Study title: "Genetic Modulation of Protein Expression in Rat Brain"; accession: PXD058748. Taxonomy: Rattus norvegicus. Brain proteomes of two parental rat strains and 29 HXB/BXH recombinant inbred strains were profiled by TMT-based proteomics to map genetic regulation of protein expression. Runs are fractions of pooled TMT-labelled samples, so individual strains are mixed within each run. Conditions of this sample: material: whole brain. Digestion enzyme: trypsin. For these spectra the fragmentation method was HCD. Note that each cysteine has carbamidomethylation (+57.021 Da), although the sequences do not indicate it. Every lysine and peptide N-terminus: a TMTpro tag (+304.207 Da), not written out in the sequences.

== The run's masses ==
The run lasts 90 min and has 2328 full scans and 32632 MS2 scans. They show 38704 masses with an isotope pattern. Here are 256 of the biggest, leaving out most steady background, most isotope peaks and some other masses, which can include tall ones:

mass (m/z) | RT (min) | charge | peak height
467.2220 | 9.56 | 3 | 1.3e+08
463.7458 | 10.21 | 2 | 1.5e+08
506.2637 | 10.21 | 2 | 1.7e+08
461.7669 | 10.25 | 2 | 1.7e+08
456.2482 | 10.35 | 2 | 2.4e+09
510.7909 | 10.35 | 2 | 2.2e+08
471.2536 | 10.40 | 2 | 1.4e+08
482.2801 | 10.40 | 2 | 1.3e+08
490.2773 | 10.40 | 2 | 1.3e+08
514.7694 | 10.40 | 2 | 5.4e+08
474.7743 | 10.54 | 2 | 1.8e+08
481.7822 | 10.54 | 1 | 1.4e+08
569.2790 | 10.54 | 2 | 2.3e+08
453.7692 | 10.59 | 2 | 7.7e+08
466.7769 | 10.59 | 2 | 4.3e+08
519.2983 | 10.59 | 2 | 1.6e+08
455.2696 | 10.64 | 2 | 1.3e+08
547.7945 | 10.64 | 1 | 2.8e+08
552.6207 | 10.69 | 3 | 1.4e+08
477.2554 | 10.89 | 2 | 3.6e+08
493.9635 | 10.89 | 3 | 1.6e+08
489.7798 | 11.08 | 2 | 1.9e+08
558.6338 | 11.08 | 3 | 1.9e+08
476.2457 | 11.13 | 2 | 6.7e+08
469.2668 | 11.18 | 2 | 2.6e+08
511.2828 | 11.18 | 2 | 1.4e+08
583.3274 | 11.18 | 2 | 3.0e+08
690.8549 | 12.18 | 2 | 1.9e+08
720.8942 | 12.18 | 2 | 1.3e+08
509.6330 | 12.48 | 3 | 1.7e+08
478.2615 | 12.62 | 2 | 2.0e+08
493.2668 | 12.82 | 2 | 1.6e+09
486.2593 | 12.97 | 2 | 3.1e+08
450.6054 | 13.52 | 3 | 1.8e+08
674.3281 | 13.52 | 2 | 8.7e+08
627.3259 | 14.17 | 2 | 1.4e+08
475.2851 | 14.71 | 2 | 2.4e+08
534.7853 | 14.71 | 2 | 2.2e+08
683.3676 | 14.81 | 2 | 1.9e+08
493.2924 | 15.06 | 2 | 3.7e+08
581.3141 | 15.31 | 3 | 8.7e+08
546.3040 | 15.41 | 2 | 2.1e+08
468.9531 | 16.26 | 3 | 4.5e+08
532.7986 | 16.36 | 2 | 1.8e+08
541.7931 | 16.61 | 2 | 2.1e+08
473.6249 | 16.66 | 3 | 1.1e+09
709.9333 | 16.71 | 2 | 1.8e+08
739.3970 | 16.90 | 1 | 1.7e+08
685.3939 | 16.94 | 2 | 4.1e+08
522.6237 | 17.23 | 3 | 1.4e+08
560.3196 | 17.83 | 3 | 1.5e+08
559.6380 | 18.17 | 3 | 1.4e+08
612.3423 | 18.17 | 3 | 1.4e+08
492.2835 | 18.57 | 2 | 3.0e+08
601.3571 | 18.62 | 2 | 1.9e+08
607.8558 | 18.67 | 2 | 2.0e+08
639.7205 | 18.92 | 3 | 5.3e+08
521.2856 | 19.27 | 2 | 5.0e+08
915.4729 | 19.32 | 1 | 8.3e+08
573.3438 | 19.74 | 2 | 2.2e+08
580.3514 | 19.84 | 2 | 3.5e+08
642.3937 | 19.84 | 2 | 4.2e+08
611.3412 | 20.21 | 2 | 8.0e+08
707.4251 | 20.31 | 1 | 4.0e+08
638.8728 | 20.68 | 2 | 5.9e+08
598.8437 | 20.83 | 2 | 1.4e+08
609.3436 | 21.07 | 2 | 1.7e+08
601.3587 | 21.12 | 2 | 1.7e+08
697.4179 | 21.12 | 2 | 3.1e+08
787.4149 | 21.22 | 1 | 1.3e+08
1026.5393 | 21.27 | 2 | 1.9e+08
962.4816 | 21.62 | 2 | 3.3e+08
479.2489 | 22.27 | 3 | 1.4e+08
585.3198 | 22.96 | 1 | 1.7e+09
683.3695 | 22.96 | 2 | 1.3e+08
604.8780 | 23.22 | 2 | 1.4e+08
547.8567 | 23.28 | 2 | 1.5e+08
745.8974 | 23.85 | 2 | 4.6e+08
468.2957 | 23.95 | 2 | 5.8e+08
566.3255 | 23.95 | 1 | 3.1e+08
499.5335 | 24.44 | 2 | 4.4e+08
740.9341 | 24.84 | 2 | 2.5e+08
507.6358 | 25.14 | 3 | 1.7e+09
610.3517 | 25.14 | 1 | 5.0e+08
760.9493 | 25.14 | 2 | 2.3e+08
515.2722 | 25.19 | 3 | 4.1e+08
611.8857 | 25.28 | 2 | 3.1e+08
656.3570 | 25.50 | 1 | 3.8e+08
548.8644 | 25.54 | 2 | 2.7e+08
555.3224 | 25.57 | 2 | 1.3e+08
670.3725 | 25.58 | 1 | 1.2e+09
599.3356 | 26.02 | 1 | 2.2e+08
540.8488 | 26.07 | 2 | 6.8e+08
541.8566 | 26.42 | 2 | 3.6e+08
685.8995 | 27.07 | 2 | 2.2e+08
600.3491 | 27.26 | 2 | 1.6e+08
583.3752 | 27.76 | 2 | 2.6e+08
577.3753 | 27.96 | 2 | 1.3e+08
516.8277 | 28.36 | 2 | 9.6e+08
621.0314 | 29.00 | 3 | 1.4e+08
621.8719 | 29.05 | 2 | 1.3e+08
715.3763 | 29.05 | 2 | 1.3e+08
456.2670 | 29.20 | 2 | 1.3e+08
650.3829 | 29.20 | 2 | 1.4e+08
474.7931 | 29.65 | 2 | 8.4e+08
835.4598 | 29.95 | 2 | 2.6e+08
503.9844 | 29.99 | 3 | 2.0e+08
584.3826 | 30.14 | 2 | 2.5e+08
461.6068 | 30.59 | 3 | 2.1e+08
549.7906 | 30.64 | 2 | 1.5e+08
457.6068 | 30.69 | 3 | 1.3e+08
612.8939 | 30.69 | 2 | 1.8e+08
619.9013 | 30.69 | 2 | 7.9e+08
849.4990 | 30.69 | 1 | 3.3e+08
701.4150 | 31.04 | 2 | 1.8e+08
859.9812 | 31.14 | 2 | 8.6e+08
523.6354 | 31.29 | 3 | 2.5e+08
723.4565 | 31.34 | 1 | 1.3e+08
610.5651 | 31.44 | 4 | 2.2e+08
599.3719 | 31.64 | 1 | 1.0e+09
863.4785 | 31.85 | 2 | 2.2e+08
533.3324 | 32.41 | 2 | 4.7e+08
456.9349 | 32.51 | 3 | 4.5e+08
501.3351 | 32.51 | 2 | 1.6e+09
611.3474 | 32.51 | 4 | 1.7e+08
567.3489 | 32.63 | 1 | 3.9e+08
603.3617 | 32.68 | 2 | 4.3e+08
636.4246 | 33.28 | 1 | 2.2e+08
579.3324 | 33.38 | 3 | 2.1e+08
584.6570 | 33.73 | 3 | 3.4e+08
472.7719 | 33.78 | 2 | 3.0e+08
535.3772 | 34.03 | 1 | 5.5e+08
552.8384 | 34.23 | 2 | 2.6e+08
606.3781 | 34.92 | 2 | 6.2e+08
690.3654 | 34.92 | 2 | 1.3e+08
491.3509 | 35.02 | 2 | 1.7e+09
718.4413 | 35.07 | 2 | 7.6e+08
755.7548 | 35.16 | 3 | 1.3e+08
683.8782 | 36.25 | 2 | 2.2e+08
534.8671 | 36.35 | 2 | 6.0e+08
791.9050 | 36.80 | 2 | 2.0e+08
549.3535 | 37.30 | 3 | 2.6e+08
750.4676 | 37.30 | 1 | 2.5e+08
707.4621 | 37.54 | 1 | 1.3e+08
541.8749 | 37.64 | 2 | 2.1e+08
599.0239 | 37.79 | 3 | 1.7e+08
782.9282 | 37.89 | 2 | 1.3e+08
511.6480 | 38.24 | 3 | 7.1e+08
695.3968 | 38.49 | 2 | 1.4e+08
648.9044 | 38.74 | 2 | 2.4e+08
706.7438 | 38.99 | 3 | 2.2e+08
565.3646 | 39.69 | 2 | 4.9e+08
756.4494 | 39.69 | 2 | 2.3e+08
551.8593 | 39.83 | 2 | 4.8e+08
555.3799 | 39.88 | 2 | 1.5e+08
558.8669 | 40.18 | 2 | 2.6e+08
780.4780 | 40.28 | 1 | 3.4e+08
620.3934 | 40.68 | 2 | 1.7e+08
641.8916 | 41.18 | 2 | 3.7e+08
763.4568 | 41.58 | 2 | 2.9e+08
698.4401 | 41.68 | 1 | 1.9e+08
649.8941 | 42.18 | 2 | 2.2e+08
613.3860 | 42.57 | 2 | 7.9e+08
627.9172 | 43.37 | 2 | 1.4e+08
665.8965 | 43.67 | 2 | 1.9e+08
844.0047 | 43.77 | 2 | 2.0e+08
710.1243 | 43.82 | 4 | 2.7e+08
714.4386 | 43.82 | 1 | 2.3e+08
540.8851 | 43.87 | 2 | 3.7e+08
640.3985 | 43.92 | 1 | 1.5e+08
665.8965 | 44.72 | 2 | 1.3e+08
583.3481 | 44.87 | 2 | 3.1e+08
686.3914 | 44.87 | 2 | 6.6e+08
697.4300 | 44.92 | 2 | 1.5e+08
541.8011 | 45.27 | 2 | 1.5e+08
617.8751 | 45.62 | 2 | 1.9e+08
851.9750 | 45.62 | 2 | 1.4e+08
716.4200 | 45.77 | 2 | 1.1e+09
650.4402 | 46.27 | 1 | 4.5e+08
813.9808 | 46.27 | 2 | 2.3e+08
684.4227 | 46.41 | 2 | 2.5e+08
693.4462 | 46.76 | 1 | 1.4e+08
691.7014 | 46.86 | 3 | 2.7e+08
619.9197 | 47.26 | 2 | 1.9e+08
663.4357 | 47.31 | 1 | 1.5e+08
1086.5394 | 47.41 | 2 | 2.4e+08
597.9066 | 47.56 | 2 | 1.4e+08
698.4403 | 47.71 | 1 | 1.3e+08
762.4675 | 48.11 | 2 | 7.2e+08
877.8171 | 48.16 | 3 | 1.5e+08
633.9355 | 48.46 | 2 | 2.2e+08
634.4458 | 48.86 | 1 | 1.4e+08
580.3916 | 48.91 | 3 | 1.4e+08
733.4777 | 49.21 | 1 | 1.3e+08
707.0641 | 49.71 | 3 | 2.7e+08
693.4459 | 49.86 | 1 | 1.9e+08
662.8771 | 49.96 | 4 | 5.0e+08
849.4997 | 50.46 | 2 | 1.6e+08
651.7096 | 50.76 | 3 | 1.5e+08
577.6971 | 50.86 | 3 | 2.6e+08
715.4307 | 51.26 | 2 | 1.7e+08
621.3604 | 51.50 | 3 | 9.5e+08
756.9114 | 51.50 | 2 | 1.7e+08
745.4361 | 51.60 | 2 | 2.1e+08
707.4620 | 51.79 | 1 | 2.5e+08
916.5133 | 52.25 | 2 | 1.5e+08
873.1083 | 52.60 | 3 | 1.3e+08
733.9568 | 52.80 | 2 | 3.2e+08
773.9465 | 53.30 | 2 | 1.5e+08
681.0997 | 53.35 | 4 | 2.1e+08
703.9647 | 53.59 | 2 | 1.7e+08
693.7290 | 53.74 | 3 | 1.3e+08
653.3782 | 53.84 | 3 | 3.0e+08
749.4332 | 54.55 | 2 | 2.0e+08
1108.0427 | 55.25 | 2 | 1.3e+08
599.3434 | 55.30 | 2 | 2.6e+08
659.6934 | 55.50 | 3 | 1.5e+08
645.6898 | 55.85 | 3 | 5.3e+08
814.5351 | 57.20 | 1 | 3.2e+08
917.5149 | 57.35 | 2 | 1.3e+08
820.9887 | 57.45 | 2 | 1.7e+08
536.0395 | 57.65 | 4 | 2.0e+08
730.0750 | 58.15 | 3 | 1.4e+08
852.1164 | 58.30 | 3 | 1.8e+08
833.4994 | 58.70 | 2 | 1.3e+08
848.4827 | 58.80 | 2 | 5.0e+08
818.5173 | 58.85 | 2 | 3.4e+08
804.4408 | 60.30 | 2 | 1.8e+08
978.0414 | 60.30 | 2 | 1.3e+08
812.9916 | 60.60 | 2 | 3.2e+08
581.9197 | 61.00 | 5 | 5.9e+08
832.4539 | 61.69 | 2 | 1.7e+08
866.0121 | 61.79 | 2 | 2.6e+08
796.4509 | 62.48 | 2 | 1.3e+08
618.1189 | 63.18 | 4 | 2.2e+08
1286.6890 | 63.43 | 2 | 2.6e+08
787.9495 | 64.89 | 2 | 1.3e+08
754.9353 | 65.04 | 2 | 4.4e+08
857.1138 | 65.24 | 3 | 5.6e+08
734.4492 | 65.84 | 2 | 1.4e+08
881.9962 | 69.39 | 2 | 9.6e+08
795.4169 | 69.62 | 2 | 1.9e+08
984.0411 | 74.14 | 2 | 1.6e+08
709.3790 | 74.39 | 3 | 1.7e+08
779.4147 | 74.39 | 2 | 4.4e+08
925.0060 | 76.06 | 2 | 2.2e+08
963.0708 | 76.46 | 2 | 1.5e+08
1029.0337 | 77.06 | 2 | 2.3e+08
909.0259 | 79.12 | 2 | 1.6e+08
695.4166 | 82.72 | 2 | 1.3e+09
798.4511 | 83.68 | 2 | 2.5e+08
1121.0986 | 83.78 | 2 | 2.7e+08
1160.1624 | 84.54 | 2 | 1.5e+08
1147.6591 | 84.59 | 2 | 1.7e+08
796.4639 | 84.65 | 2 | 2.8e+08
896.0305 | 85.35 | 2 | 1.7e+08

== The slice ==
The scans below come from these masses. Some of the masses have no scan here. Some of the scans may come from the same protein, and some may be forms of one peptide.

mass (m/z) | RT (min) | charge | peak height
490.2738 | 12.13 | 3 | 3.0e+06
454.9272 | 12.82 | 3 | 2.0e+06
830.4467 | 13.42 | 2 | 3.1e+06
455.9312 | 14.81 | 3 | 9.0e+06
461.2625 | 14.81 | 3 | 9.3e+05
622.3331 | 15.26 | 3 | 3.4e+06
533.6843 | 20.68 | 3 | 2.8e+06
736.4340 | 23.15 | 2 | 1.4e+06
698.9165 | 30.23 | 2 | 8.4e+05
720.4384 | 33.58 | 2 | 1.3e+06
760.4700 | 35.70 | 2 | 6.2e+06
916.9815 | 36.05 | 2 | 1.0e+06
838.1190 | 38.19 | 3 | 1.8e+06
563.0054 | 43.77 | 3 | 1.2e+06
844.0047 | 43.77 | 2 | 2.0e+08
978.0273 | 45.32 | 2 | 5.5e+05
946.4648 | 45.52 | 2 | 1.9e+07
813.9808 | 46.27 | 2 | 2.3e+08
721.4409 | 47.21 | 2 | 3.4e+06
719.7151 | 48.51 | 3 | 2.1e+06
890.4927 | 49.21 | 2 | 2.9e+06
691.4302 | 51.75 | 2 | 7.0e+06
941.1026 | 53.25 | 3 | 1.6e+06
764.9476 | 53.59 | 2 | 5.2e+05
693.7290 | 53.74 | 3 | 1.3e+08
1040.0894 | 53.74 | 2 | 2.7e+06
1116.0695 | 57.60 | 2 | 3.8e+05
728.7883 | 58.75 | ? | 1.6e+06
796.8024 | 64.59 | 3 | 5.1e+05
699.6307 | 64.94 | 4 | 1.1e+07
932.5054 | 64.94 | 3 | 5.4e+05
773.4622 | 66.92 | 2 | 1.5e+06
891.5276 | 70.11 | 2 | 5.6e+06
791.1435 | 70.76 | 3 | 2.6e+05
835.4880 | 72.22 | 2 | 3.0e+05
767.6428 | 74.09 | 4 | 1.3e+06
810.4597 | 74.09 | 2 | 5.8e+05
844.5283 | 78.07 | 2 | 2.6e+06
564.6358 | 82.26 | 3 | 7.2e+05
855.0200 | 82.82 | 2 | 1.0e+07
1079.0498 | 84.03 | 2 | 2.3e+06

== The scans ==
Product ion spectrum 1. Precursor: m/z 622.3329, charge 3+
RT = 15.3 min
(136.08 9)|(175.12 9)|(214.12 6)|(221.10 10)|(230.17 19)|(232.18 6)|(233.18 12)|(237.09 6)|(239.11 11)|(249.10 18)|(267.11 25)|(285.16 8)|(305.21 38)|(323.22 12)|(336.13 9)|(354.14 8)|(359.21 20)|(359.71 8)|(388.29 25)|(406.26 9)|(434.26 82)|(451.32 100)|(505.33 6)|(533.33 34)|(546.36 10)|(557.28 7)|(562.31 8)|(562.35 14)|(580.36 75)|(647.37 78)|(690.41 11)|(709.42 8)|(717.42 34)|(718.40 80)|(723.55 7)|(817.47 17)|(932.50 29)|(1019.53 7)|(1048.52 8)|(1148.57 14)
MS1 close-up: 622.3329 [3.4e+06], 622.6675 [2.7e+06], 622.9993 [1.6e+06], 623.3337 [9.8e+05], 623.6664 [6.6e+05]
Leading candidate: EVNAVDSEHEK, secure
Interpreted peaks:
ion	m/z
y1	451.32
y2	580.36
y3	717.42
y3++	359.21
y6	1048.52
b1	434.26
b2	533.33
b3	647.37
b4	718.40
b5	817.47
b6	932.50
b7	1019.53
b8	1148.57
y2-H2O	562.35
a1	406.26
a2	505.33
a4	690.41
int VN	214.12
int EH-CO	239.11
int EH-H2O	249.10
int EH	267.11
int VNA	285.16
int SEH-H2O	336.13
int SEH	354.14
whole tag	305.21

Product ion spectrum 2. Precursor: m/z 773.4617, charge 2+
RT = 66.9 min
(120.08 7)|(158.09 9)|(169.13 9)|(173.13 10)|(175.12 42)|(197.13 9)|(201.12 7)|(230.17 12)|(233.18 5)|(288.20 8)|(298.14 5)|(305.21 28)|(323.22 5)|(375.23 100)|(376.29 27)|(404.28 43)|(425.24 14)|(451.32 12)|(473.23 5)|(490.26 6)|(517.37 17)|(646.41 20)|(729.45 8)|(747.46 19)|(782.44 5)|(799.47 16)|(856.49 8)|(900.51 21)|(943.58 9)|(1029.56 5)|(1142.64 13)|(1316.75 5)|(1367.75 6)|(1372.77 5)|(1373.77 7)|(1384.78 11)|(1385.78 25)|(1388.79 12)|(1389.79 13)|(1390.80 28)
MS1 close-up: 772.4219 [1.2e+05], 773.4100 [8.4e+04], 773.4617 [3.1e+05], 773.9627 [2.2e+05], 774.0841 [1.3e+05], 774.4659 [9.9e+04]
Leading candidate: VLETPVIDSIR, secure
Interpreted peaks:
ion	m/z
y1	175.12
y2	288.20
y3	375.23
y4	490.26
y7	799.47
y8	900.51
y9	1029.56
y10	1142.64
b1	404.28
b2	517.37
b3	646.41
b4	747.46
b6	943.58
y1-NH3	158.09
y4-NH3	473.23
y7-NH3	782.44
b4-H2O	729.45
a1	376.29
int PV-CO	169.13
int SI-CO	173.13
int PV	197.13
int SI	201.12
int PVID	425.24
whole tag	305.21

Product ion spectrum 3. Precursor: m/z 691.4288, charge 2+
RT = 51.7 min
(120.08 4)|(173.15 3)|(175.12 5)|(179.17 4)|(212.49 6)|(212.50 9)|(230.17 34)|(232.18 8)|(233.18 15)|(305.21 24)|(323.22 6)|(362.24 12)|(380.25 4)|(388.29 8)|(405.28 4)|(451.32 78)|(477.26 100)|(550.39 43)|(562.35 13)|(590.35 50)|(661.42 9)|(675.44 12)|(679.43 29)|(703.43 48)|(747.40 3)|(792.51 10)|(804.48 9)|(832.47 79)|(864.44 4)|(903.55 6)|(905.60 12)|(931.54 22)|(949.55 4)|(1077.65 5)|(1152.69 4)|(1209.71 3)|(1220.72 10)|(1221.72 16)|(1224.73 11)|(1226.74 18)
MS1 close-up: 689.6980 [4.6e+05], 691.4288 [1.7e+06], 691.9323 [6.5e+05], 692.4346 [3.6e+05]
Leading candidate: GDLLEVK, secure
Interpreted peaks:
ion	m/z
y1	451.32
y2	550.39
y3	679.43
y4	792.51
y5	905.60
b1	362.24
b2	477.26
b3	590.35
b4	703.43
b5	832.47
b6	931.54
y3-H2O	661.42
a3	562.35
a4	675.44
a5	804.48
a6	903.55
whole tag	305.21

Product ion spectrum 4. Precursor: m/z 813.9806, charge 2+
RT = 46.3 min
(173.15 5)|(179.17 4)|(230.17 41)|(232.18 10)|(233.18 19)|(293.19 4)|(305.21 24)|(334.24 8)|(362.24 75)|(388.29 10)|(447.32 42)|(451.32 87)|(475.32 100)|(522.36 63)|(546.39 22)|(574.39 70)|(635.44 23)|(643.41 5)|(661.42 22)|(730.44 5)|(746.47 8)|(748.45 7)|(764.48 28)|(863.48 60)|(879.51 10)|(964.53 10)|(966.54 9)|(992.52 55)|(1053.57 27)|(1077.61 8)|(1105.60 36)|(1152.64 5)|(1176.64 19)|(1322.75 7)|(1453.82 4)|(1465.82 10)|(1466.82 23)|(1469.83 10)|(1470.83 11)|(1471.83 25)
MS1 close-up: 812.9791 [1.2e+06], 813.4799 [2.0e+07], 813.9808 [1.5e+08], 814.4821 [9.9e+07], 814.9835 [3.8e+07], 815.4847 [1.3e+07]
Leading candidate: GLVSSDELAK, secure
Interpreted peaks:
ion	m/z
y1	451.32
y2	522.36
y3	635.44
y4	764.48
y5	879.51
y6	966.54
y7	1053.57
y8	1152.64
b1	362.24
b2	475.32
b3	574.39
b4	661.42
b5	748.45
b6	863.48
b7	992.52
b8	1105.60
b9	1176.64
y4-H2O	746.47
b4-H2O	643.41
b5-H2O	730.44
a1	334.24
a2	447.32
a3	546.39
a7	964.53
a8	1077.61
whole tag	305.21

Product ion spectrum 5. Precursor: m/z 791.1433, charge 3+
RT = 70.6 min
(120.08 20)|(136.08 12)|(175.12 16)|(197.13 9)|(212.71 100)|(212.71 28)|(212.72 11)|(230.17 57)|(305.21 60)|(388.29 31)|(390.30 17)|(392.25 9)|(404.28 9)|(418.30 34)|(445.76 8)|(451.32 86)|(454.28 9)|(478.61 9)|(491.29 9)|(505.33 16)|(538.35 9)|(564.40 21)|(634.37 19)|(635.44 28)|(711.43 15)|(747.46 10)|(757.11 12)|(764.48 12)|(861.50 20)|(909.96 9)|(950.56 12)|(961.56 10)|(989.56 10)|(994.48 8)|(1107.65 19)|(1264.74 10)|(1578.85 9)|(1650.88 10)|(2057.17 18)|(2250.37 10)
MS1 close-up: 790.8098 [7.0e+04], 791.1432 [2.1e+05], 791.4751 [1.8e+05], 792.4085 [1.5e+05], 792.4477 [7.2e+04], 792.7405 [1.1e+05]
Leading candidate: LSELNQKWEALK, secure
Interpreted peaks:
ion	m/z
y1	451.32
y2	564.40
y3	635.44
y4	764.48
y5	950.56
b1	418.30
b2	505.33
b3	634.37
b4	747.46
b5	861.50
b6	989.56
b7++	711.43
a1	390.30
a6	961.56
whole tag	305.21

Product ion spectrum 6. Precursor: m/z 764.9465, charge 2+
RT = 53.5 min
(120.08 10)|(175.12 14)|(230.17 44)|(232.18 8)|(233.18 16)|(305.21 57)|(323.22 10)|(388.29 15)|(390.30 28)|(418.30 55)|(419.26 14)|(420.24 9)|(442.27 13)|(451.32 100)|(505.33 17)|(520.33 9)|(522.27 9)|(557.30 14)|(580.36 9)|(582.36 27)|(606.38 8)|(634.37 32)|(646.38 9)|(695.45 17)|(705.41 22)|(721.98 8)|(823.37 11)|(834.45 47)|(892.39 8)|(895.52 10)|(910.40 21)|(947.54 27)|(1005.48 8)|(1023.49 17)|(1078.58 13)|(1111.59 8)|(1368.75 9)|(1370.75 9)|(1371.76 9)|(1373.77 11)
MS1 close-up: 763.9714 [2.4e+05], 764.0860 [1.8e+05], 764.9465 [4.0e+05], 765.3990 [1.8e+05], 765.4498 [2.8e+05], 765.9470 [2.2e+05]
Leading candidate: LSEAELMK, secure
Interpreted peaks:
ion	m/z
y1	451.32
y2	582.36
y3	695.45
y5	895.52
y7	1111.59
b1	418.30
b2	505.33
b3	634.37
b4	705.41
b5	834.45
b6	947.54
b7	1078.58
a1	390.30
a3	606.38
whole tag	305.21

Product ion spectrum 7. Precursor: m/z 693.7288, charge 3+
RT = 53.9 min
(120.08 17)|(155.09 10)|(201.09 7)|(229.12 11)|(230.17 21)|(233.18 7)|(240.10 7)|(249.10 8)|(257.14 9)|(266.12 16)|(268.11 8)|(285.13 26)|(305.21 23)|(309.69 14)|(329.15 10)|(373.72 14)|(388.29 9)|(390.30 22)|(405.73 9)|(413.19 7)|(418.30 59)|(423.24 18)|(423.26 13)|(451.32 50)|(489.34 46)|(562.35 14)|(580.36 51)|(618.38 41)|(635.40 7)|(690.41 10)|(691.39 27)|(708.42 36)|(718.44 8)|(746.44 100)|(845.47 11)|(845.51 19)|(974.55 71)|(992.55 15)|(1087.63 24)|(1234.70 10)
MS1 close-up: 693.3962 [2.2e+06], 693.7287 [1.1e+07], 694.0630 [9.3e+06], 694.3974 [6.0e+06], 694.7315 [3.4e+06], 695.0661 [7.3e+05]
Leading candidate: IAEQVEIFHQEK, secure
Interpreted peaks:
ion	m/z
y1	451.32
y2	580.36
y3	708.42
y4	845.47
y4++	423.24
y5	992.55
b1	418.30
b2	489.34
b3	618.38
b4	746.44
b5	845.51
b6	974.55
b7	1087.63
b8	1234.70
y2-H2O	562.35
y3-H2O	690.41
y3-NH3	691.39
a1	390.30
a4	718.44
int AE	201.09
int VE	229.12
int FH-CO	257.14
int HQ	266.12
int FH	285.13
int AEQ	329.15
int FHQ	413.19
immonium F	120.08
whole tag	305.21

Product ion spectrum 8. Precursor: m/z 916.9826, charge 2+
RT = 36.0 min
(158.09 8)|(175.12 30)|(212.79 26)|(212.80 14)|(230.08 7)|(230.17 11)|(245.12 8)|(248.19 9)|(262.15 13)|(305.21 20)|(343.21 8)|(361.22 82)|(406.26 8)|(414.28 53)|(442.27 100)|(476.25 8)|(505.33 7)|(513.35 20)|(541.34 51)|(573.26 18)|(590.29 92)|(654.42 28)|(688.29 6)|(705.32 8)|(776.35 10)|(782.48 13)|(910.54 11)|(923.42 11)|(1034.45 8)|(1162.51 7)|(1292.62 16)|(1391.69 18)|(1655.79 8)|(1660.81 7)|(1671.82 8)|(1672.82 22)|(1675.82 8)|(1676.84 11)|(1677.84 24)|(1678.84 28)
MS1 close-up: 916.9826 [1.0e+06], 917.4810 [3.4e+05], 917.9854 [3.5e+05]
Leading candidate: HVLQQFADNDVSR, secure
Interpreted peaks:
ion	m/z
y1	175.12
y2	262.15
y3	361.22
y4	476.25
y5	590.29
y6	705.32
y7	776.35
y8	923.42
y11	1292.62
y12	1391.69
b1	442.27
b2	541.34
b3	654.42
b4	782.48
b5	910.54
y1-NH3	158.09
y2-NH3	245.12
y3-H2O	343.21
y5-NH3	573.26
y6-NH3	688.29
y9-NH3	1034.45
y10-NH3	1162.51
a1	414.28
a2	513.35
int DN	230.08
whole tag	305.21

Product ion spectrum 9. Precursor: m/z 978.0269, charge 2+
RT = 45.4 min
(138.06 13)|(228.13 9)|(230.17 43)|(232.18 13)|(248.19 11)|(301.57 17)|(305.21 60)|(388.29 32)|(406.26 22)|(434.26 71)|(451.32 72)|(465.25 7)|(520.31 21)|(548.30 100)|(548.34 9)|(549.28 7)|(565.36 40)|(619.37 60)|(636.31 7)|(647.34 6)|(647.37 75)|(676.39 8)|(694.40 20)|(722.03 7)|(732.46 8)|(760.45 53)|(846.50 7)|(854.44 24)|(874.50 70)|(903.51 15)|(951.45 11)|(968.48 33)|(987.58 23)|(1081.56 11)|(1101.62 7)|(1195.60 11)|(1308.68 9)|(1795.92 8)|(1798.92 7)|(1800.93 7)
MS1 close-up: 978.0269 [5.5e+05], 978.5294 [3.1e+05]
Leading candidate: ENVLNINCENK, secure
Interpreted peaks:
ion	m/z
y1	451.32
y2	565.36
y3	694.40
y4	854.44
y5	968.48
y6	1081.56
y7	1195.60
y8	1308.68
b1	434.26
b2	548.30
b3	647.37
b4	760.45
b5	874.50
b6	987.58
b7	1101.62
y2-NH3	548.34
y3-H2O	676.39
y5-NH3	951.45
a1	406.26
a2	520.31
a3	619.37
a4	732.46
a5	846.50
int LN	228.13
whole tag	305.21

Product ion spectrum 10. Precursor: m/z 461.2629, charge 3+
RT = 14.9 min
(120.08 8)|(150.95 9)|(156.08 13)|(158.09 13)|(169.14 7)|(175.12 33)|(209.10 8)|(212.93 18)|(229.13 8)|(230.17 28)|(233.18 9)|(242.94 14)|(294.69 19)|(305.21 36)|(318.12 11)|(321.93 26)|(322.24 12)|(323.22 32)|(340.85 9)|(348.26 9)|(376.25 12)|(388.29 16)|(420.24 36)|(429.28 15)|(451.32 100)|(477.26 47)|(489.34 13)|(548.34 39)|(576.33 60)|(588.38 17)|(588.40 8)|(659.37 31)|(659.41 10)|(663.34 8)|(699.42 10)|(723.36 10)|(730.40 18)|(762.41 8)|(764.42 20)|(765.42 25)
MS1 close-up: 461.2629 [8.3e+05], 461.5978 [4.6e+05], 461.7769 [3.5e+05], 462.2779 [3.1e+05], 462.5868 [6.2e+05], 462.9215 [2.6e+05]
Leading candidate: DGVM(+15.99)AHK, secure
Interpreted peaks:
ion	m/z
y1	451.32
y2	588.38
y2++	294.69
y3	659.41
b1	420.24
b2	477.26
b3	576.33
b4	723.36
b4-CH4SO	659.37
b5-CH4SO	730.40
a3	548.34
int AH	209.10
whole tag	305.21

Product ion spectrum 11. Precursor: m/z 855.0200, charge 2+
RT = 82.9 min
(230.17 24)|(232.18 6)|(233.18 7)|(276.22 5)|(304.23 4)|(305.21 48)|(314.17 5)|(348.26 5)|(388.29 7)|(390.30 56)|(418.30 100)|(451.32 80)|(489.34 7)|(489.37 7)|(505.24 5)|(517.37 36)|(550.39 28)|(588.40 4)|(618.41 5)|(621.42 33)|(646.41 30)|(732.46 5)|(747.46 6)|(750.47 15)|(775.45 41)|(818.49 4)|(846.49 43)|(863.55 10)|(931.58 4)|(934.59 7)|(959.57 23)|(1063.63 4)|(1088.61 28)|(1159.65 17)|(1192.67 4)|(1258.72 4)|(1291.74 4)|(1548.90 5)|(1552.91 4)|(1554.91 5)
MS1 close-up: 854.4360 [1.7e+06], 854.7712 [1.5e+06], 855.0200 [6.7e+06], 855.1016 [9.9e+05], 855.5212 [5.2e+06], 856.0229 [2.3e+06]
Leading candidate: IVEEALEAVK, secure
Interpreted peaks:
ion	m/z
y1	451.32
y2	550.39
y3	621.42
y4	750.47
y5	863.55
y6	934.59
y7	1063.63
y8	1192.67
y9	1291.74
b1	418.30
b2	517.37
b3	646.41
b4	775.45
b5	846.49
b6	959.57
b7	1088.61
b8	1159.65
b9	1258.72
y4-H2O	732.46
a1	390.30
a2	489.37
a3	618.41
a4	747.46
a5	818.49
a6	931.58
int EAL	314.17
whole tag	305.21

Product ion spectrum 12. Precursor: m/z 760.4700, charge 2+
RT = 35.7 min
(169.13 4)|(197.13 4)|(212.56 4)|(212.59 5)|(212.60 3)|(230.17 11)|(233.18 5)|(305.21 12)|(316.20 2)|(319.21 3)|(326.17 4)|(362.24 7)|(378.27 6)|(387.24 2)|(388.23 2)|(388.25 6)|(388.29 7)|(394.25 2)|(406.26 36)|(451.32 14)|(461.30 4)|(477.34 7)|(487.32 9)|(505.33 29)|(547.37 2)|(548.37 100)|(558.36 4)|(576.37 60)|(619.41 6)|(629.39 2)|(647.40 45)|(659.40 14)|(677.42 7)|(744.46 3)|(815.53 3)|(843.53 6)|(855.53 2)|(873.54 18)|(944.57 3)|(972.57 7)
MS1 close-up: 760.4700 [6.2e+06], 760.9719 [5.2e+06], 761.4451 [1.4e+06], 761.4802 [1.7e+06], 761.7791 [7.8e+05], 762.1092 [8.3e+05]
Leading candidate: TVAAPVEPK, secure
Interpreted peaks:
ion	m/z
y1	451.32
y2	548.37
y3	677.42
y5	873.54
y6	944.57
b1	406.26
b2	505.33
b3	576.37
b4	647.40
b5	744.46
b6	843.53
b7	972.57
y3-H2O	659.40
y5-H2O	855.53
b2-H2O	487.32
b3-H2O	558.36
b4-H2O	629.39
a1	378.27
a2	477.34
a4	619.41
a6	815.53
int PV-CO	169.13
int PV	197.13
int PVE	326.17
whole tag	305.21

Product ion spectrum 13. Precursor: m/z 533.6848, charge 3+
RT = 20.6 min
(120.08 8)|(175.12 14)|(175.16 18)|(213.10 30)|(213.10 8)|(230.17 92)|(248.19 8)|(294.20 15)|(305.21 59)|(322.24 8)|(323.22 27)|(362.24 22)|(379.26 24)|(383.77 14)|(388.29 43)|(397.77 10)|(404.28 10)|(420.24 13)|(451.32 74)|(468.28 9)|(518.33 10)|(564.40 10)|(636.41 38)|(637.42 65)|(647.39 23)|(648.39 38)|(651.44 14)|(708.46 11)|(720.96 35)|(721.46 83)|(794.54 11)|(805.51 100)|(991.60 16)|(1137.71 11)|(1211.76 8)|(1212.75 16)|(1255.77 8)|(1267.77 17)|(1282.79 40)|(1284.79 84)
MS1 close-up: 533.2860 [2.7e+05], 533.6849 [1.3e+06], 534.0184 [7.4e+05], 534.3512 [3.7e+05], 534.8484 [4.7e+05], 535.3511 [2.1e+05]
Leading candidate: GKPGSIK, secure
Interpreted peaks:
ion	m/z
y1	451.32
y2	564.40
y3	651.44
y4	708.46
y5	805.51
b1	362.24
b2	794.54
b2++	397.77
b5++	518.33
whole tag	305.21

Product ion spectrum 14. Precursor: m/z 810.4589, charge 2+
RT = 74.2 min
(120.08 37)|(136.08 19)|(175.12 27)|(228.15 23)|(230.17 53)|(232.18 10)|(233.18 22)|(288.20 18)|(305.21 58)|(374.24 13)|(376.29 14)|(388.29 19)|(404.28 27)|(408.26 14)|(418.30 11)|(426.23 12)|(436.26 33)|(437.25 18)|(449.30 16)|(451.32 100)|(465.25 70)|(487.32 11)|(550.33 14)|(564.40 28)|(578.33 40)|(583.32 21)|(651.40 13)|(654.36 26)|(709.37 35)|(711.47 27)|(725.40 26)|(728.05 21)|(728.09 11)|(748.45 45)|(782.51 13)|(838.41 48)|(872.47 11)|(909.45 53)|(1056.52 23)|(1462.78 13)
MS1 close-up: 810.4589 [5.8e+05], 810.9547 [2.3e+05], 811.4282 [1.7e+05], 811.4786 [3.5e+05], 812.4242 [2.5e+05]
Leading candidate: CIMEAFIK, secure
Interpreted peaks:
ion	m/z
y1	451.32
y2	564.40
y3	711.47
y4	782.51
b1	465.25
b2	578.33
b3	709.37
b4	838.41
b5	909.45
b6	1056.52
a1	437.25
a2	550.33
immonium F	120.08
whole tag	305.21

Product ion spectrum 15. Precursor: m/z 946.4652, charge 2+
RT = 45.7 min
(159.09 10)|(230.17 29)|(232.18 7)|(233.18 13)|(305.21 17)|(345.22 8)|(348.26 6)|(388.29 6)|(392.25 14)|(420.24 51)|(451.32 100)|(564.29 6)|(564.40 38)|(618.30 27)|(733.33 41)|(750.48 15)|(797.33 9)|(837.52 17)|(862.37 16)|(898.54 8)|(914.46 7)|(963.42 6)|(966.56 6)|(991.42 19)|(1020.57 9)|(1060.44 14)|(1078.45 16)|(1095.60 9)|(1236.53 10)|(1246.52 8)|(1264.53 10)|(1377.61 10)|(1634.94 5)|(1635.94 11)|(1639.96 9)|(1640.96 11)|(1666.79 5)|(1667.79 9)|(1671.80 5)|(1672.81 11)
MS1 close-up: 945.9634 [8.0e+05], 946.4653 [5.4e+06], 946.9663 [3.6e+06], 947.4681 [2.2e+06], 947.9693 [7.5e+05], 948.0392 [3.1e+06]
Leading candidate: DM(+15.99)DDEESWIK, secure
Interpreted peaks:
ion	m/z
y1	451.32
y2	564.40
y3	750.48
y4	837.52
y5	966.56
y6	1095.60
b1	420.24
b4	797.33
b3-CH4SO	618.30
b4-CH4SO	733.33
b5-CH4SO	862.37
b6-CH4SO	991.42
b7-CH4SO	1078.45
b8-CH4SO	1264.53
b9-CH4SO	1377.61
a1	392.25
parent-CH4SO++	914.46
immonium W	159.09
whole tag	305.21

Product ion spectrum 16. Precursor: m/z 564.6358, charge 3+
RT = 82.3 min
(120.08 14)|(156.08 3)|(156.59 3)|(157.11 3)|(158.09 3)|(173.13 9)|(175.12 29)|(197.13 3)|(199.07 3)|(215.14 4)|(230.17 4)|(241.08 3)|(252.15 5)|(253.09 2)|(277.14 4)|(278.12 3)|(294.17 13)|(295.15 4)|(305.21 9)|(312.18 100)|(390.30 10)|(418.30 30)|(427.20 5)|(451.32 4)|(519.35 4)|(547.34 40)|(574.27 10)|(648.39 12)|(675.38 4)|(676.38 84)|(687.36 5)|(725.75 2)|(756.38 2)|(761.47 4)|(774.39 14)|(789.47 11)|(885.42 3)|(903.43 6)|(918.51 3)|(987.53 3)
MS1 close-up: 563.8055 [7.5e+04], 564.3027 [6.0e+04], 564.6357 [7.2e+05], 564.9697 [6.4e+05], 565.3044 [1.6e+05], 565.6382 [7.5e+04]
Leading candidate: LEEIESLFDHR, secure
Interpreted peaks:
ion	m/z
y1	175.12
y2	312.18
y2++	156.59
y3	427.20
y4	574.27
y5	687.36
y6	774.39
y7	903.43
b1	418.30
b2	547.34
b3	676.38
b4	789.47
b5	918.51
y1-H2O	157.11
y1-NH3	158.09
y2-H2O	294.17
y2-NH3	295.15
y6-H2O	756.38
y7-H2O	885.42
b6-H2O	987.53
a1	390.30
a2	519.35
a3	648.39
a4	761.47
int DH	253.09
immonium F	120.08
whole tag	305.21

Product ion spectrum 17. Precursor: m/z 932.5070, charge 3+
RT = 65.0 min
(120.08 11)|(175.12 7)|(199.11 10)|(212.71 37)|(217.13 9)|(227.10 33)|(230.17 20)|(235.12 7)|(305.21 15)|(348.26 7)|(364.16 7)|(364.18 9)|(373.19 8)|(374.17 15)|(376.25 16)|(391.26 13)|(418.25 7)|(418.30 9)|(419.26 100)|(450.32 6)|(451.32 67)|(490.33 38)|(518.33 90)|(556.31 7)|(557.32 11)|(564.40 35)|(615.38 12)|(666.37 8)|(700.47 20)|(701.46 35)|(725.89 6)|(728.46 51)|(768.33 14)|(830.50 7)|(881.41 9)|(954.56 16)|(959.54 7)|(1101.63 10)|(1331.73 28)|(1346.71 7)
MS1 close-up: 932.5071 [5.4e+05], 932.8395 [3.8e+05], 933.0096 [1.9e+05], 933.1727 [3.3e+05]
Leading candidate: NVPLPEFPEHPFQEEHLK, secure
Interpreted peaks:
ion	m/z
y1	451.32
y2	564.40
y3	701.46
y4	830.50
y5	959.54
y8	1331.73
y8++	666.37
b1	419.26
b2	518.33
b3	615.38
b4	728.46
b6	954.56
b7	1101.63
y9-H2O++	725.89
a1	391.26
a2	490.33
a4	700.47
int PE-CO	199.11
int PE	227.10
int HP	235.12
int PEH	364.16
int PFQ	373.19
int PEF	374.17
int PFQEEH	768.33
immonium F	120.08
whole tag	305.21

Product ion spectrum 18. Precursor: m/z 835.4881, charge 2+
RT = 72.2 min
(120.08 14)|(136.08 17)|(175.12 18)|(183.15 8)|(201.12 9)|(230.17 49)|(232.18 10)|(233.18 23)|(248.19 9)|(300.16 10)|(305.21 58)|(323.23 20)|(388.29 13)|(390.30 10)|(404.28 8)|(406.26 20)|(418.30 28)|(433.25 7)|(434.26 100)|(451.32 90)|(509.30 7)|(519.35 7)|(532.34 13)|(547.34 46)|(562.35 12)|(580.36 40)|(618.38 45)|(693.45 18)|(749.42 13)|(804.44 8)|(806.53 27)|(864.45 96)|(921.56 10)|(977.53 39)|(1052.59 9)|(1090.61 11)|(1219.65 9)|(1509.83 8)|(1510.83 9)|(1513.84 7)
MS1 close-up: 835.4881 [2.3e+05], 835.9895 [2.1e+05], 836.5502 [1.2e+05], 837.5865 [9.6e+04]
Leading candidate: ELAMDLIEK, secure
Interpreted peaks:
ion	m/z
y1	451.32
y2	580.36
y3	693.45
y4	806.53
y5	921.56
y6	1052.59
b1	434.26
b2	547.34
b3	618.38
b4	749.42
b5	864.45
b6	977.53
b7	1090.61
b8	1219.65
y2-H2O	562.35
a1	406.26
a2	519.35
whole tag	305.21

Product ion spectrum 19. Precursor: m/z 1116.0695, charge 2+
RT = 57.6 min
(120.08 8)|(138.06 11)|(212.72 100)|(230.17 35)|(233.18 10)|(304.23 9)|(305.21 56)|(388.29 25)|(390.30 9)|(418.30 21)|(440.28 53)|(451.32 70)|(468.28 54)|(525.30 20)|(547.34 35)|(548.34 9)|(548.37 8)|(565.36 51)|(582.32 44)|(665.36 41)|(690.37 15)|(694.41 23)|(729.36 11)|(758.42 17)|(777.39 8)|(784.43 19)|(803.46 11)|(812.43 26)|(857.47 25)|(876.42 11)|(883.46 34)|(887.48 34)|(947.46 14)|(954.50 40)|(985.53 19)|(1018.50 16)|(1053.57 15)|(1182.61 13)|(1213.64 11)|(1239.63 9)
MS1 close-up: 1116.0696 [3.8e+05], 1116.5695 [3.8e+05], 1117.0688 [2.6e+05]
Leading candidate: YGGM(+15.99)FAAVEGAYENK, secure
Interpreted peaks:
ion	m/z
y1	451.32
y2	565.36
y3	694.41
y4	857.47
y6	985.53
y8	1213.64
b1	468.28
b2	525.30
b3	582.32
b4	729.36
b5	876.42
b6	947.46
b7	1018.50
y2-NH3	548.34
b4-CH4SO	665.36
b5-CH4SO	812.43
b6-CH4SO	883.46
b7-CH4SO	954.50
b8-CH4SO	1053.57
b9-CH4SO	1182.61
b10-CH4SO	1239.63
a1	440.28
immonium F	120.08
whole tag	305.21

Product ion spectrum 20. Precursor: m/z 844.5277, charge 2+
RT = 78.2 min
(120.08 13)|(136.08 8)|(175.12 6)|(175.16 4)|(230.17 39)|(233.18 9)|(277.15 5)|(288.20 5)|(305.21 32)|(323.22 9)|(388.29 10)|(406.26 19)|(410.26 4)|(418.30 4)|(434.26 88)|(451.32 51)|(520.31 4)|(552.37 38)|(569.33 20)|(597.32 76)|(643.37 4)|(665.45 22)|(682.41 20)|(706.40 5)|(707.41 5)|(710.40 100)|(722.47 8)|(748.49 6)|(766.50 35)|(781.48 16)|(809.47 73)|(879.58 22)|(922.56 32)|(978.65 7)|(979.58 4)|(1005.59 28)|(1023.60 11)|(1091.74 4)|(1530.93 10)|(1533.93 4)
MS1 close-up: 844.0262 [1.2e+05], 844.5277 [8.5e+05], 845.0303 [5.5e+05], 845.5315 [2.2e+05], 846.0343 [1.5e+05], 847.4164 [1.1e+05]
Leading candidate: EYLVLTLTK, secure
Interpreted peaks:
ion	m/z
y1	451.32
y2	552.37
y3	665.45
y4	766.50
y5	879.58
y6	978.65
y7	1091.74
b1	434.26
b2	597.32
b3	710.40
b4	809.47
b5	922.56
b6	1023.60
y4-H2O	748.49
b6-H2O	1005.59
a1	406.26
a2	569.33
a3	682.41
a4	781.48
int YL	277.15
immonium Y	136.08
whole tag	305.21

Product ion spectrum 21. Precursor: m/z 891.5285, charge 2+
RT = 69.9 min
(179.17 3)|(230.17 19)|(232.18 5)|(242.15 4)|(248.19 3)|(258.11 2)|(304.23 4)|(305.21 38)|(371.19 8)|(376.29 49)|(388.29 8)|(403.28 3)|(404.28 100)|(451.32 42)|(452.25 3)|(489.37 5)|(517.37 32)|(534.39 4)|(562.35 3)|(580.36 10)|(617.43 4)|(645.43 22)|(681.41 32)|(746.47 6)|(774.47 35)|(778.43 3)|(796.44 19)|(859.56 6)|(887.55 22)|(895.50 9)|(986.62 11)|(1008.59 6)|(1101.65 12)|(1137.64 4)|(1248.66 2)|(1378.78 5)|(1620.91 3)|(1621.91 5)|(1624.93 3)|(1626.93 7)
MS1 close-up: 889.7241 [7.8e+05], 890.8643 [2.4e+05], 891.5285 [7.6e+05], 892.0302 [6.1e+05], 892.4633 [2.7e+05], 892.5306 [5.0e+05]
Leading candidate: VIQELVDTEK, secure
Interpreted peaks:
ion	m/z
y1	451.32
y2	580.36
y3	681.41
y4	796.44
y5	895.50
y6	1008.59
y7	1137.64
y9	1378.78
b1	404.28
b2	517.37
b3	645.43
b4	774.47
b5	887.55
b6	986.62
b7	1101.65
y2-H2O	562.35
y4-H2O	778.43
y8-NH3	1248.66
a1	376.29
a2	489.37
a3	617.43
a4	746.47
a5	859.56
int IQ	242.15
int QE	258.11
int IQE	371.19
whole tag	305.21

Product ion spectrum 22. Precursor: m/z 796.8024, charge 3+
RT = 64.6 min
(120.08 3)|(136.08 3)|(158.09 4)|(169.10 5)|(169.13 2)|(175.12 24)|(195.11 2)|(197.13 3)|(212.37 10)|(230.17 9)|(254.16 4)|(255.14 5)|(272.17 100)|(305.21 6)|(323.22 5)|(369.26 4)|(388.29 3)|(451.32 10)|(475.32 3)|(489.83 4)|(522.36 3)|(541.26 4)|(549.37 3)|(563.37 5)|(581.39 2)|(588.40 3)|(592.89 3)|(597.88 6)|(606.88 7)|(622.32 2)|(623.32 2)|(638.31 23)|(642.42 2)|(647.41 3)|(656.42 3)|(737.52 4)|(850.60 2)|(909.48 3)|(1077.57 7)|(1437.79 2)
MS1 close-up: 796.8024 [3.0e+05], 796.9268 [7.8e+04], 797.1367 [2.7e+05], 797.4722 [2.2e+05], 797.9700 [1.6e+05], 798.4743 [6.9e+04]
Leading candidate: KIQFSVPAPPSQLDPR, secure
Interpreted peaks:
ion	m/z
y1	175.12
y2	272.17
y8	909.48
y10	1077.57
b1	737.52
b1++	369.26
b2	850.60
b3++	489.83
b4++	563.37
b5++	606.88
b6++	656.42
y1-NH3	158.09
y2-H2O	254.16
y2-NH3	255.14
b5-H2O++	597.88
b6-H2O++	647.41
int PA	169.10
int VP-CO	169.13
int PP	195.11
int VP	197.13
int PSQLD	541.26
int PPSQLD	638.31
immonium F	120.08
whole tag	305.21

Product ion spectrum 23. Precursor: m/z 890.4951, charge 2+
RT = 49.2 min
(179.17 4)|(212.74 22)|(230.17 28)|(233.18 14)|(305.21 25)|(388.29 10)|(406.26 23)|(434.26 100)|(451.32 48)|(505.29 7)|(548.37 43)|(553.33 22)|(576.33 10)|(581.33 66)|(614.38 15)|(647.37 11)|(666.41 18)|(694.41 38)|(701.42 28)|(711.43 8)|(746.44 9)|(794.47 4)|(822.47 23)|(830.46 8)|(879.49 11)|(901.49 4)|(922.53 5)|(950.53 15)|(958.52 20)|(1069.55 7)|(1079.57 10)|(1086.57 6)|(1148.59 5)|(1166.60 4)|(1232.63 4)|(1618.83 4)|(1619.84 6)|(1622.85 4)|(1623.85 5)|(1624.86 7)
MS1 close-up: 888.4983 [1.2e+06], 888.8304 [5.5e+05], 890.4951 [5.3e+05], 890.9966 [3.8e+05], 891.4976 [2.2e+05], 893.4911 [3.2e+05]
Leading candidate: EFIQGAESYK, secure
Interpreted peaks:
ion	m/z
y1	451.32
y2	614.38
y3	701.42
y4	830.46
y5	901.49
y6	958.52
y7	1086.57
b1	434.26
b2	581.33
b3	694.41
b4	822.47
b5	879.49
b6	950.53
b7	1079.57
b8	1166.60
y7-NH3	1069.55
b8-H2O	1148.59
a1	406.26
a2	553.33
a3	666.41
a4	794.47
a6	922.53
whole tag	305.21

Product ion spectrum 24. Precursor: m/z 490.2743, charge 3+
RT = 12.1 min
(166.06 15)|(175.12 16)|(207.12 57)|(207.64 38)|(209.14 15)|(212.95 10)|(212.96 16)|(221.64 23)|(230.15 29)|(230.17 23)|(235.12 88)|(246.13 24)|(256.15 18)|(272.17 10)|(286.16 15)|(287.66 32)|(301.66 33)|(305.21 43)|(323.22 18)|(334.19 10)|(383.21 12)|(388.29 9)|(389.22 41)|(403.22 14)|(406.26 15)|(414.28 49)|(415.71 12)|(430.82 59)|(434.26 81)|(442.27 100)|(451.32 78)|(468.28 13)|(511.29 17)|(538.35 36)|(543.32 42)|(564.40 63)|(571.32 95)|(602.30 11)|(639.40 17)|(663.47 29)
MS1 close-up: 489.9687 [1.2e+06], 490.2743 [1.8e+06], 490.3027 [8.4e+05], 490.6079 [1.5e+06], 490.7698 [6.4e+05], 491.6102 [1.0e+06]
Leading candidate: HCLDTSK, secure
Interpreted peaks:
ion	m/z
y1	451.32
y2	538.35
y3	639.40
y5++	434.26
b1	442.27
b1++	221.64
b2	602.30
b2++	301.66
b4++	415.71
a1	414.28
whole tag	305.21

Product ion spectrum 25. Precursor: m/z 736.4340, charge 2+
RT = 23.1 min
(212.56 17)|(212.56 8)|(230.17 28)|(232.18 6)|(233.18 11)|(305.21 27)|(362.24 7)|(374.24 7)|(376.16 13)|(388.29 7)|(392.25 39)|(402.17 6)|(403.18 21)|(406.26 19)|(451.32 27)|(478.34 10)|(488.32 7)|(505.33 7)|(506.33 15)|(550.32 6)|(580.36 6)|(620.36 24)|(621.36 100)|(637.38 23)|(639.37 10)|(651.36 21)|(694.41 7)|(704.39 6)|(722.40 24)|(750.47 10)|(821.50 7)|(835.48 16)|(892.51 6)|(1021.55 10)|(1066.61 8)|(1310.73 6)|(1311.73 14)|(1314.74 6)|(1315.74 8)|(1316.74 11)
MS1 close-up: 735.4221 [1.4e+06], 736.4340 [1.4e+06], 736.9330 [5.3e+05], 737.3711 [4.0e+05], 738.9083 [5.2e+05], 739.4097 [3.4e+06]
Leading candidate: TSGTALGEK, secure
Interpreted peaks:
ion	m/z
y1	451.32
y2	580.36
y3	637.38
y4	750.47
y5	821.50
y8	1066.61
b1	406.26
b3	550.32
b4	651.36
b5	722.40
b6	835.48
b7	892.51
b8	1021.55
y3-NH3	620.36
b5-H2O	704.39
a5	694.41
whole tag	305.21

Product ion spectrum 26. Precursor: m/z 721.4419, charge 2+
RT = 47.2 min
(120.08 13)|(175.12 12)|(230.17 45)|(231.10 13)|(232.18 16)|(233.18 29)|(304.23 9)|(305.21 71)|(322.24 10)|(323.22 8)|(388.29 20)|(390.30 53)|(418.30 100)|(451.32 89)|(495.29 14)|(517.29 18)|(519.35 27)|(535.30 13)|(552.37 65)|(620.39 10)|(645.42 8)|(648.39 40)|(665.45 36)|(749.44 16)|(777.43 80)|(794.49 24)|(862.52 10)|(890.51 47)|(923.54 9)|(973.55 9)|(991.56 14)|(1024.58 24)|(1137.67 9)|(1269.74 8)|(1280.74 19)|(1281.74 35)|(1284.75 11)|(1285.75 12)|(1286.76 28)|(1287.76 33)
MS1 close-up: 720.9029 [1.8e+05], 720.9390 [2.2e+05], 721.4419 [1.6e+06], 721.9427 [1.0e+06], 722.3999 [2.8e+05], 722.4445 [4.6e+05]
Leading candidate: ITEELTK, uncertain / TIEELTK, outside chance
The peaks leave doubt about the order of one residue pair.
Interpreted peaks (first sequence):
ion	m/z
y1	451.32
y2	552.37
y3	665.45
y4	794.49
y5	923.54
y6	1024.58
b1	418.30
b2	519.35
b3	648.39
b4	777.43
b5	890.51
b6	991.56
b6-H2O	973.55
a1	390.30
a3	620.39
a4	749.44
a5	862.52
int TE	231.10
whole tag	305.21

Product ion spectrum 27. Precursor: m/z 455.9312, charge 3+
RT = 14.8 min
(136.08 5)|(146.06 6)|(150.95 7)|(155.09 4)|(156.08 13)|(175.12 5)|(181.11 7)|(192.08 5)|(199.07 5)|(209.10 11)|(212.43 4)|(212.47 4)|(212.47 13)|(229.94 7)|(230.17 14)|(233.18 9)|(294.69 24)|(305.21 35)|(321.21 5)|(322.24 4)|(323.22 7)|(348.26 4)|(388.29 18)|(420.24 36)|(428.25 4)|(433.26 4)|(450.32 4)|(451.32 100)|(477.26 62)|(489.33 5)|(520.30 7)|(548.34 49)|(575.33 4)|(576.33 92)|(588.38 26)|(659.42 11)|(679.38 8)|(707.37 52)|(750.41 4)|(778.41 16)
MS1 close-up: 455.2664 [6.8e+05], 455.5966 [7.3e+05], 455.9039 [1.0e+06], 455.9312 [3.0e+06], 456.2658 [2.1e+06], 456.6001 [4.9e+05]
Compared with scan 10, the neutral mass is about 16.00 Da lighter. Shared peaks include that scan's b1, b2, b3, y1, y2, y2++ and y3. Moved by the same mass: scan 10's b4 to 707.37.
Leading candidate: DGVMAHK, secure
Interpreted peaks:
ion	m/z
y1	451.32
y2	588.38
y2++	294.69
y3	659.42
b1	420.24
b2	477.26
b3	576.33
b4	707.37
b5	778.41
a3	548.34
a4	679.38
a5	750.41
int AH-CO	181.11
int AH	209.10
whole tag	305.21

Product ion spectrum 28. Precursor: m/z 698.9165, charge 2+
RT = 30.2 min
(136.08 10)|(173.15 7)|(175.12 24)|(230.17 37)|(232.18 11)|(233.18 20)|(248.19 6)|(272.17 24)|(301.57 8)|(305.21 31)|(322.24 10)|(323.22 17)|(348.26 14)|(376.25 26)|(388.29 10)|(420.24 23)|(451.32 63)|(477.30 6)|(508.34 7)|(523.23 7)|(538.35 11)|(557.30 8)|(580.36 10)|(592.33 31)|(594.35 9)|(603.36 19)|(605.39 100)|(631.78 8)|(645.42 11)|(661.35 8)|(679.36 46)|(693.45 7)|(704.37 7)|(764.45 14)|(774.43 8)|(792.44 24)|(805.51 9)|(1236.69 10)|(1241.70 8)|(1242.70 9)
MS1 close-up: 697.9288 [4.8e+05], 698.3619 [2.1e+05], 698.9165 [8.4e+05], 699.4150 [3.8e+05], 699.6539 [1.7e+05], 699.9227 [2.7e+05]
Leading candidate: ATDSLPGK, secure
Interpreted peaks:
ion	m/z
y1	451.32
y2	508.34
y3	605.39
y5	805.51
b1	376.25
b2	477.30
b3	592.33
b4	679.36
b5	792.44
b4-H2O	661.35
b5-H2O	774.43
a1	348.26
a5	764.45
whole tag	305.21

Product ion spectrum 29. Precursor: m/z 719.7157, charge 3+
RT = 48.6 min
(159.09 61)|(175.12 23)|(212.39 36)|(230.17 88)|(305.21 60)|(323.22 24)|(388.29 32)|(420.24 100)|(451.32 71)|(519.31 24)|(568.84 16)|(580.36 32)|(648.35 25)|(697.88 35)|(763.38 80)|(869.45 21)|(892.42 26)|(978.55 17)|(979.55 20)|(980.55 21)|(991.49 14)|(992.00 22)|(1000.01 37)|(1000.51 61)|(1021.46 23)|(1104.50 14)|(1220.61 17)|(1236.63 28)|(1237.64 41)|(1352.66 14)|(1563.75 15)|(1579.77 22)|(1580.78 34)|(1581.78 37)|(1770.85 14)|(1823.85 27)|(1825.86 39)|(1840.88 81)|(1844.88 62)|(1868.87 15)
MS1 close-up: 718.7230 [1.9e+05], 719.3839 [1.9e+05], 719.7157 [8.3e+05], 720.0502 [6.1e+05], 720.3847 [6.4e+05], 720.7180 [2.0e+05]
Leading candidate: DVEDEETWIREK, secure
Interpreted peaks:
ion	m/z
y1	451.32
y2	580.36
y6++	568.84
y8++	697.88
y11++	869.45
b1	420.24
b2	519.31
b3	648.35
b4	763.38
b5	892.42
b6	1021.46
b7-H2O	1104.50
immonium W	159.09
whole tag	305.21

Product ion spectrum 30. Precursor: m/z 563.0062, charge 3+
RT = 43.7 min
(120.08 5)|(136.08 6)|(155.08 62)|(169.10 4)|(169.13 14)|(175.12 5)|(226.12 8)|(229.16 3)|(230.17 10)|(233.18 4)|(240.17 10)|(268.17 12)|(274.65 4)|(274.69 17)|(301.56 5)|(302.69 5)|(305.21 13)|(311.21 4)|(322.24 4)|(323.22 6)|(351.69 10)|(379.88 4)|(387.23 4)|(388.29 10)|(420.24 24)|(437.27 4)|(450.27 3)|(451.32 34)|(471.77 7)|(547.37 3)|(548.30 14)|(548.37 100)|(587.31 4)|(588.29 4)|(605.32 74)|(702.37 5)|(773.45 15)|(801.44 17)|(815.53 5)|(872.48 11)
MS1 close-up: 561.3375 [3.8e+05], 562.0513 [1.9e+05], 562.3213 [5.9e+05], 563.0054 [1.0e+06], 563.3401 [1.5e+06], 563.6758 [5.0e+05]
Leading candidate: DQGPVAPGLPK, secure
Interpreted peaks:
ion	m/z
y1	451.32
y2	548.37
y2++	274.69
y5	815.53
b1	420.24
b2	548.30
b3	605.32
b4	702.37
b5	801.44
b6	872.48
b3-H2O	587.31
b3-NH3	588.29
a5	773.45
int GP	155.08
int AP	169.10
int APG	226.12
int PVA	268.17
whole tag	305.21

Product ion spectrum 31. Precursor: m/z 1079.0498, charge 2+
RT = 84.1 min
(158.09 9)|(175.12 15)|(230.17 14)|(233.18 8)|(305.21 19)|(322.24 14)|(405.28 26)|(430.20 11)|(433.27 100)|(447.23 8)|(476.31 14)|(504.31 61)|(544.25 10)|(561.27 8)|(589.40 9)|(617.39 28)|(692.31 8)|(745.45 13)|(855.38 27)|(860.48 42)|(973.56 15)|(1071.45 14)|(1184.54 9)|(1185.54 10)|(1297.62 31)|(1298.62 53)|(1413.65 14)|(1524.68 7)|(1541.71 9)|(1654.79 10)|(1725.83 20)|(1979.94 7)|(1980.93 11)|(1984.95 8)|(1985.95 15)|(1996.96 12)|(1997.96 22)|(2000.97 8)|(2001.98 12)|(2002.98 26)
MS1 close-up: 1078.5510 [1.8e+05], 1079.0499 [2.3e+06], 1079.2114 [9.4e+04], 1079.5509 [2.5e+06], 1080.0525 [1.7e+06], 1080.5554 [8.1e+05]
Leading candidate: QALQDLLSEYMNNTGR, secure
Interpreted peaks:
ion	m/z
y1	175.12
y4	447.23
y5	561.27
y6	692.31
y7	855.38
y9	1071.45
y10	1184.54
y11	1297.62
b1	433.27
b2	504.31
b3	617.39
b4	745.45
b5	860.48
b6	973.56
y1-NH3	158.09
y4-NH3	430.20
y5-NH3	544.25
a1	405.28
a2	476.31
a3	589.40
whole tag	305.21
y10 13C	1185.54

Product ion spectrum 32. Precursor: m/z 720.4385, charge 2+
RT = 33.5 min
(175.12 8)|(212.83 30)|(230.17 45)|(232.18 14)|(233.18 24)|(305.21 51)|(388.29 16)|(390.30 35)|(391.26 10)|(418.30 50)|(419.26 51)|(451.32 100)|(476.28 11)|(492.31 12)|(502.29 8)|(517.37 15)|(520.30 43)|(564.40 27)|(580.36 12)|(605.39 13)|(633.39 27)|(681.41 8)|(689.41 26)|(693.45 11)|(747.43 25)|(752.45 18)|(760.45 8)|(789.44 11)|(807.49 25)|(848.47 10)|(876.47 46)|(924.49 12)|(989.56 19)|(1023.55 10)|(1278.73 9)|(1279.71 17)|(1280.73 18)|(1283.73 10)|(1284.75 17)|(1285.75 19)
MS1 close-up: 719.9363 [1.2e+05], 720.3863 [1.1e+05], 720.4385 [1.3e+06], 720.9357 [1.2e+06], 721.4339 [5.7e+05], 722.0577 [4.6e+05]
Leading candidate: NTINEIK, secure
Interpreted peaks:
ion	m/z
y1	451.32
y2	564.40
y3	693.45
y4	807.49
b1	419.26
b2	520.30
b3	633.39
b4	747.43
b5	876.47
b6	989.56
b2-H2O	502.29
a1	391.26
a2	492.31
a3	605.39
whole tag	305.21

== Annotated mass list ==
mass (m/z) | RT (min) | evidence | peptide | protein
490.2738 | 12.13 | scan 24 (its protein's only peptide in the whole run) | HCLDTSK | Slc27a4 (rests on one peptide)
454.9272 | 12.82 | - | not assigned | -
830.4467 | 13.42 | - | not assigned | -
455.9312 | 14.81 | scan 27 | DGVMAHK | Usp9x
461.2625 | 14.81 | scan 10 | DGVM(+15.99)AHK | Usp9x
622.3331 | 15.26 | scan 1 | EVNAVDSEHEK | Ide
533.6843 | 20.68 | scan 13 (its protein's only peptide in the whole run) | GKPGSIK | Pcp4l1 (rests on one peptide)
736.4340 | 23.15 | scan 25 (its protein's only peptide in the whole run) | TSGTALGEK | Eloa (rests on one peptide)
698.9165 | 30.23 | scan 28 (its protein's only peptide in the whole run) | ATDSLPGK | Mknk1 (rests on one peptide)
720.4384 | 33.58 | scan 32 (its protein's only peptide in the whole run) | NTINEIK | Lpcat2 (rests on one peptide)
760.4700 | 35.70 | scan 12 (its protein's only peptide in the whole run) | TVAAPVEPK | Pdf (rests on one peptide)
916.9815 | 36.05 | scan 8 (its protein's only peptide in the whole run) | HVLQQFADNDVSR | Hsd17b4 (rests on one peptide)
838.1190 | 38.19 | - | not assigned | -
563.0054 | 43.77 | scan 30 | DQGPVAPGLPK | Map6
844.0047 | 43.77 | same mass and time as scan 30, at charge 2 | DQGPVAPGLPK | Map6
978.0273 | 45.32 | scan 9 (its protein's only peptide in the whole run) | ENVLNINCENK | Slitrk2 (rests on one peptide)
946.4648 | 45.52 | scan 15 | DM(+15.99)DDEESWIK | Sptan1
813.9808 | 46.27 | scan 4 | GLVSSDELAK | Sptan1
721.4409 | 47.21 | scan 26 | ITEELTK (only a guess) | -
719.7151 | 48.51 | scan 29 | DVEDEETWIREK | Sptan1
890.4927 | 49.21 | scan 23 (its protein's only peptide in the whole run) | EFIQGAESYK | Gcc2 (rests on one peptide)
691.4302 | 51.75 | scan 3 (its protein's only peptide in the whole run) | GDLLEVK | Naa25 (rests on one peptide)
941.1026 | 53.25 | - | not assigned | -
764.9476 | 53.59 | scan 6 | LSEAELMK | Optn
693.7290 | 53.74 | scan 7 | IAEQVEIFHQEK | Ctnna2
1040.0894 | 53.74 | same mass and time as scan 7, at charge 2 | IAEQVEIFHQEK | Ctnna2
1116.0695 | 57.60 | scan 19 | YGGM(+15.99)FAAVEGAYENK | Crmp1
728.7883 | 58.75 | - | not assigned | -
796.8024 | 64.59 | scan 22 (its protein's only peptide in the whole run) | KIQFSVPAPPSQLDPR | Ppp1r1b (rests on one peptide)
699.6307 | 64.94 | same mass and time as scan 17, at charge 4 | NVPLPEFPEHPFQEEHLK | Ide
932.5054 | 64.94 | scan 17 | NVPLPEFPEHPFQEEHLK | Ide
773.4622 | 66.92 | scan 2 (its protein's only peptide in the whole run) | VLETPVIDSIR | Tmem94 (rests on one peptide)
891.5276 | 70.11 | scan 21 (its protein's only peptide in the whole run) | VIQELVDTEK | Tiam2 (rests on one peptide)
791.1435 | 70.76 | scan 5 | LSELNQKWEALK | Sptan1
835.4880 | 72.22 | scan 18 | ELAMDLIEK | Zzef1
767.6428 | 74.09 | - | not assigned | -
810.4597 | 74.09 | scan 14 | CIMEAFIK | VPS35 endosomal protein-sorting factor-like (A6I8J3)
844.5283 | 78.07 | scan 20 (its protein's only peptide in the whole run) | EYLVLTLTK | Pten (rests on one peptide)
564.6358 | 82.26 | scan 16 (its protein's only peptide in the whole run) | LEEIESLFDHR | Slc2a13 (rests on one peptide)
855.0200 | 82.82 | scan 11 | IVEEALEAVK | Ctnna2
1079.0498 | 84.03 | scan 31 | QALQDLLSEYMNNTGR | Ctnna2

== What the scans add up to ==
- Scans 1 and 17: 2 peptides of Insulin-degrading enzyme (Ide, P35559). These scans cover residues 182-192 and 282-299 of its 1019 residues.
- Scans 4, 5, 15 and 29: 4 peptides of Spectrin alpha chain, non-erythrocytic 1 (Sptan1, P16086). These scans cover residues 792-803, 865-876, 1360-1369 and 1772-1781 of its 2472 residues.
- Scans 7, 11 and 31: 3 peptides of Catenin alpha-2 (Ctnna2, A0ABK0LFY4). These scans cover residues 168-177, 353-368 and 696-707 of its 966 residues.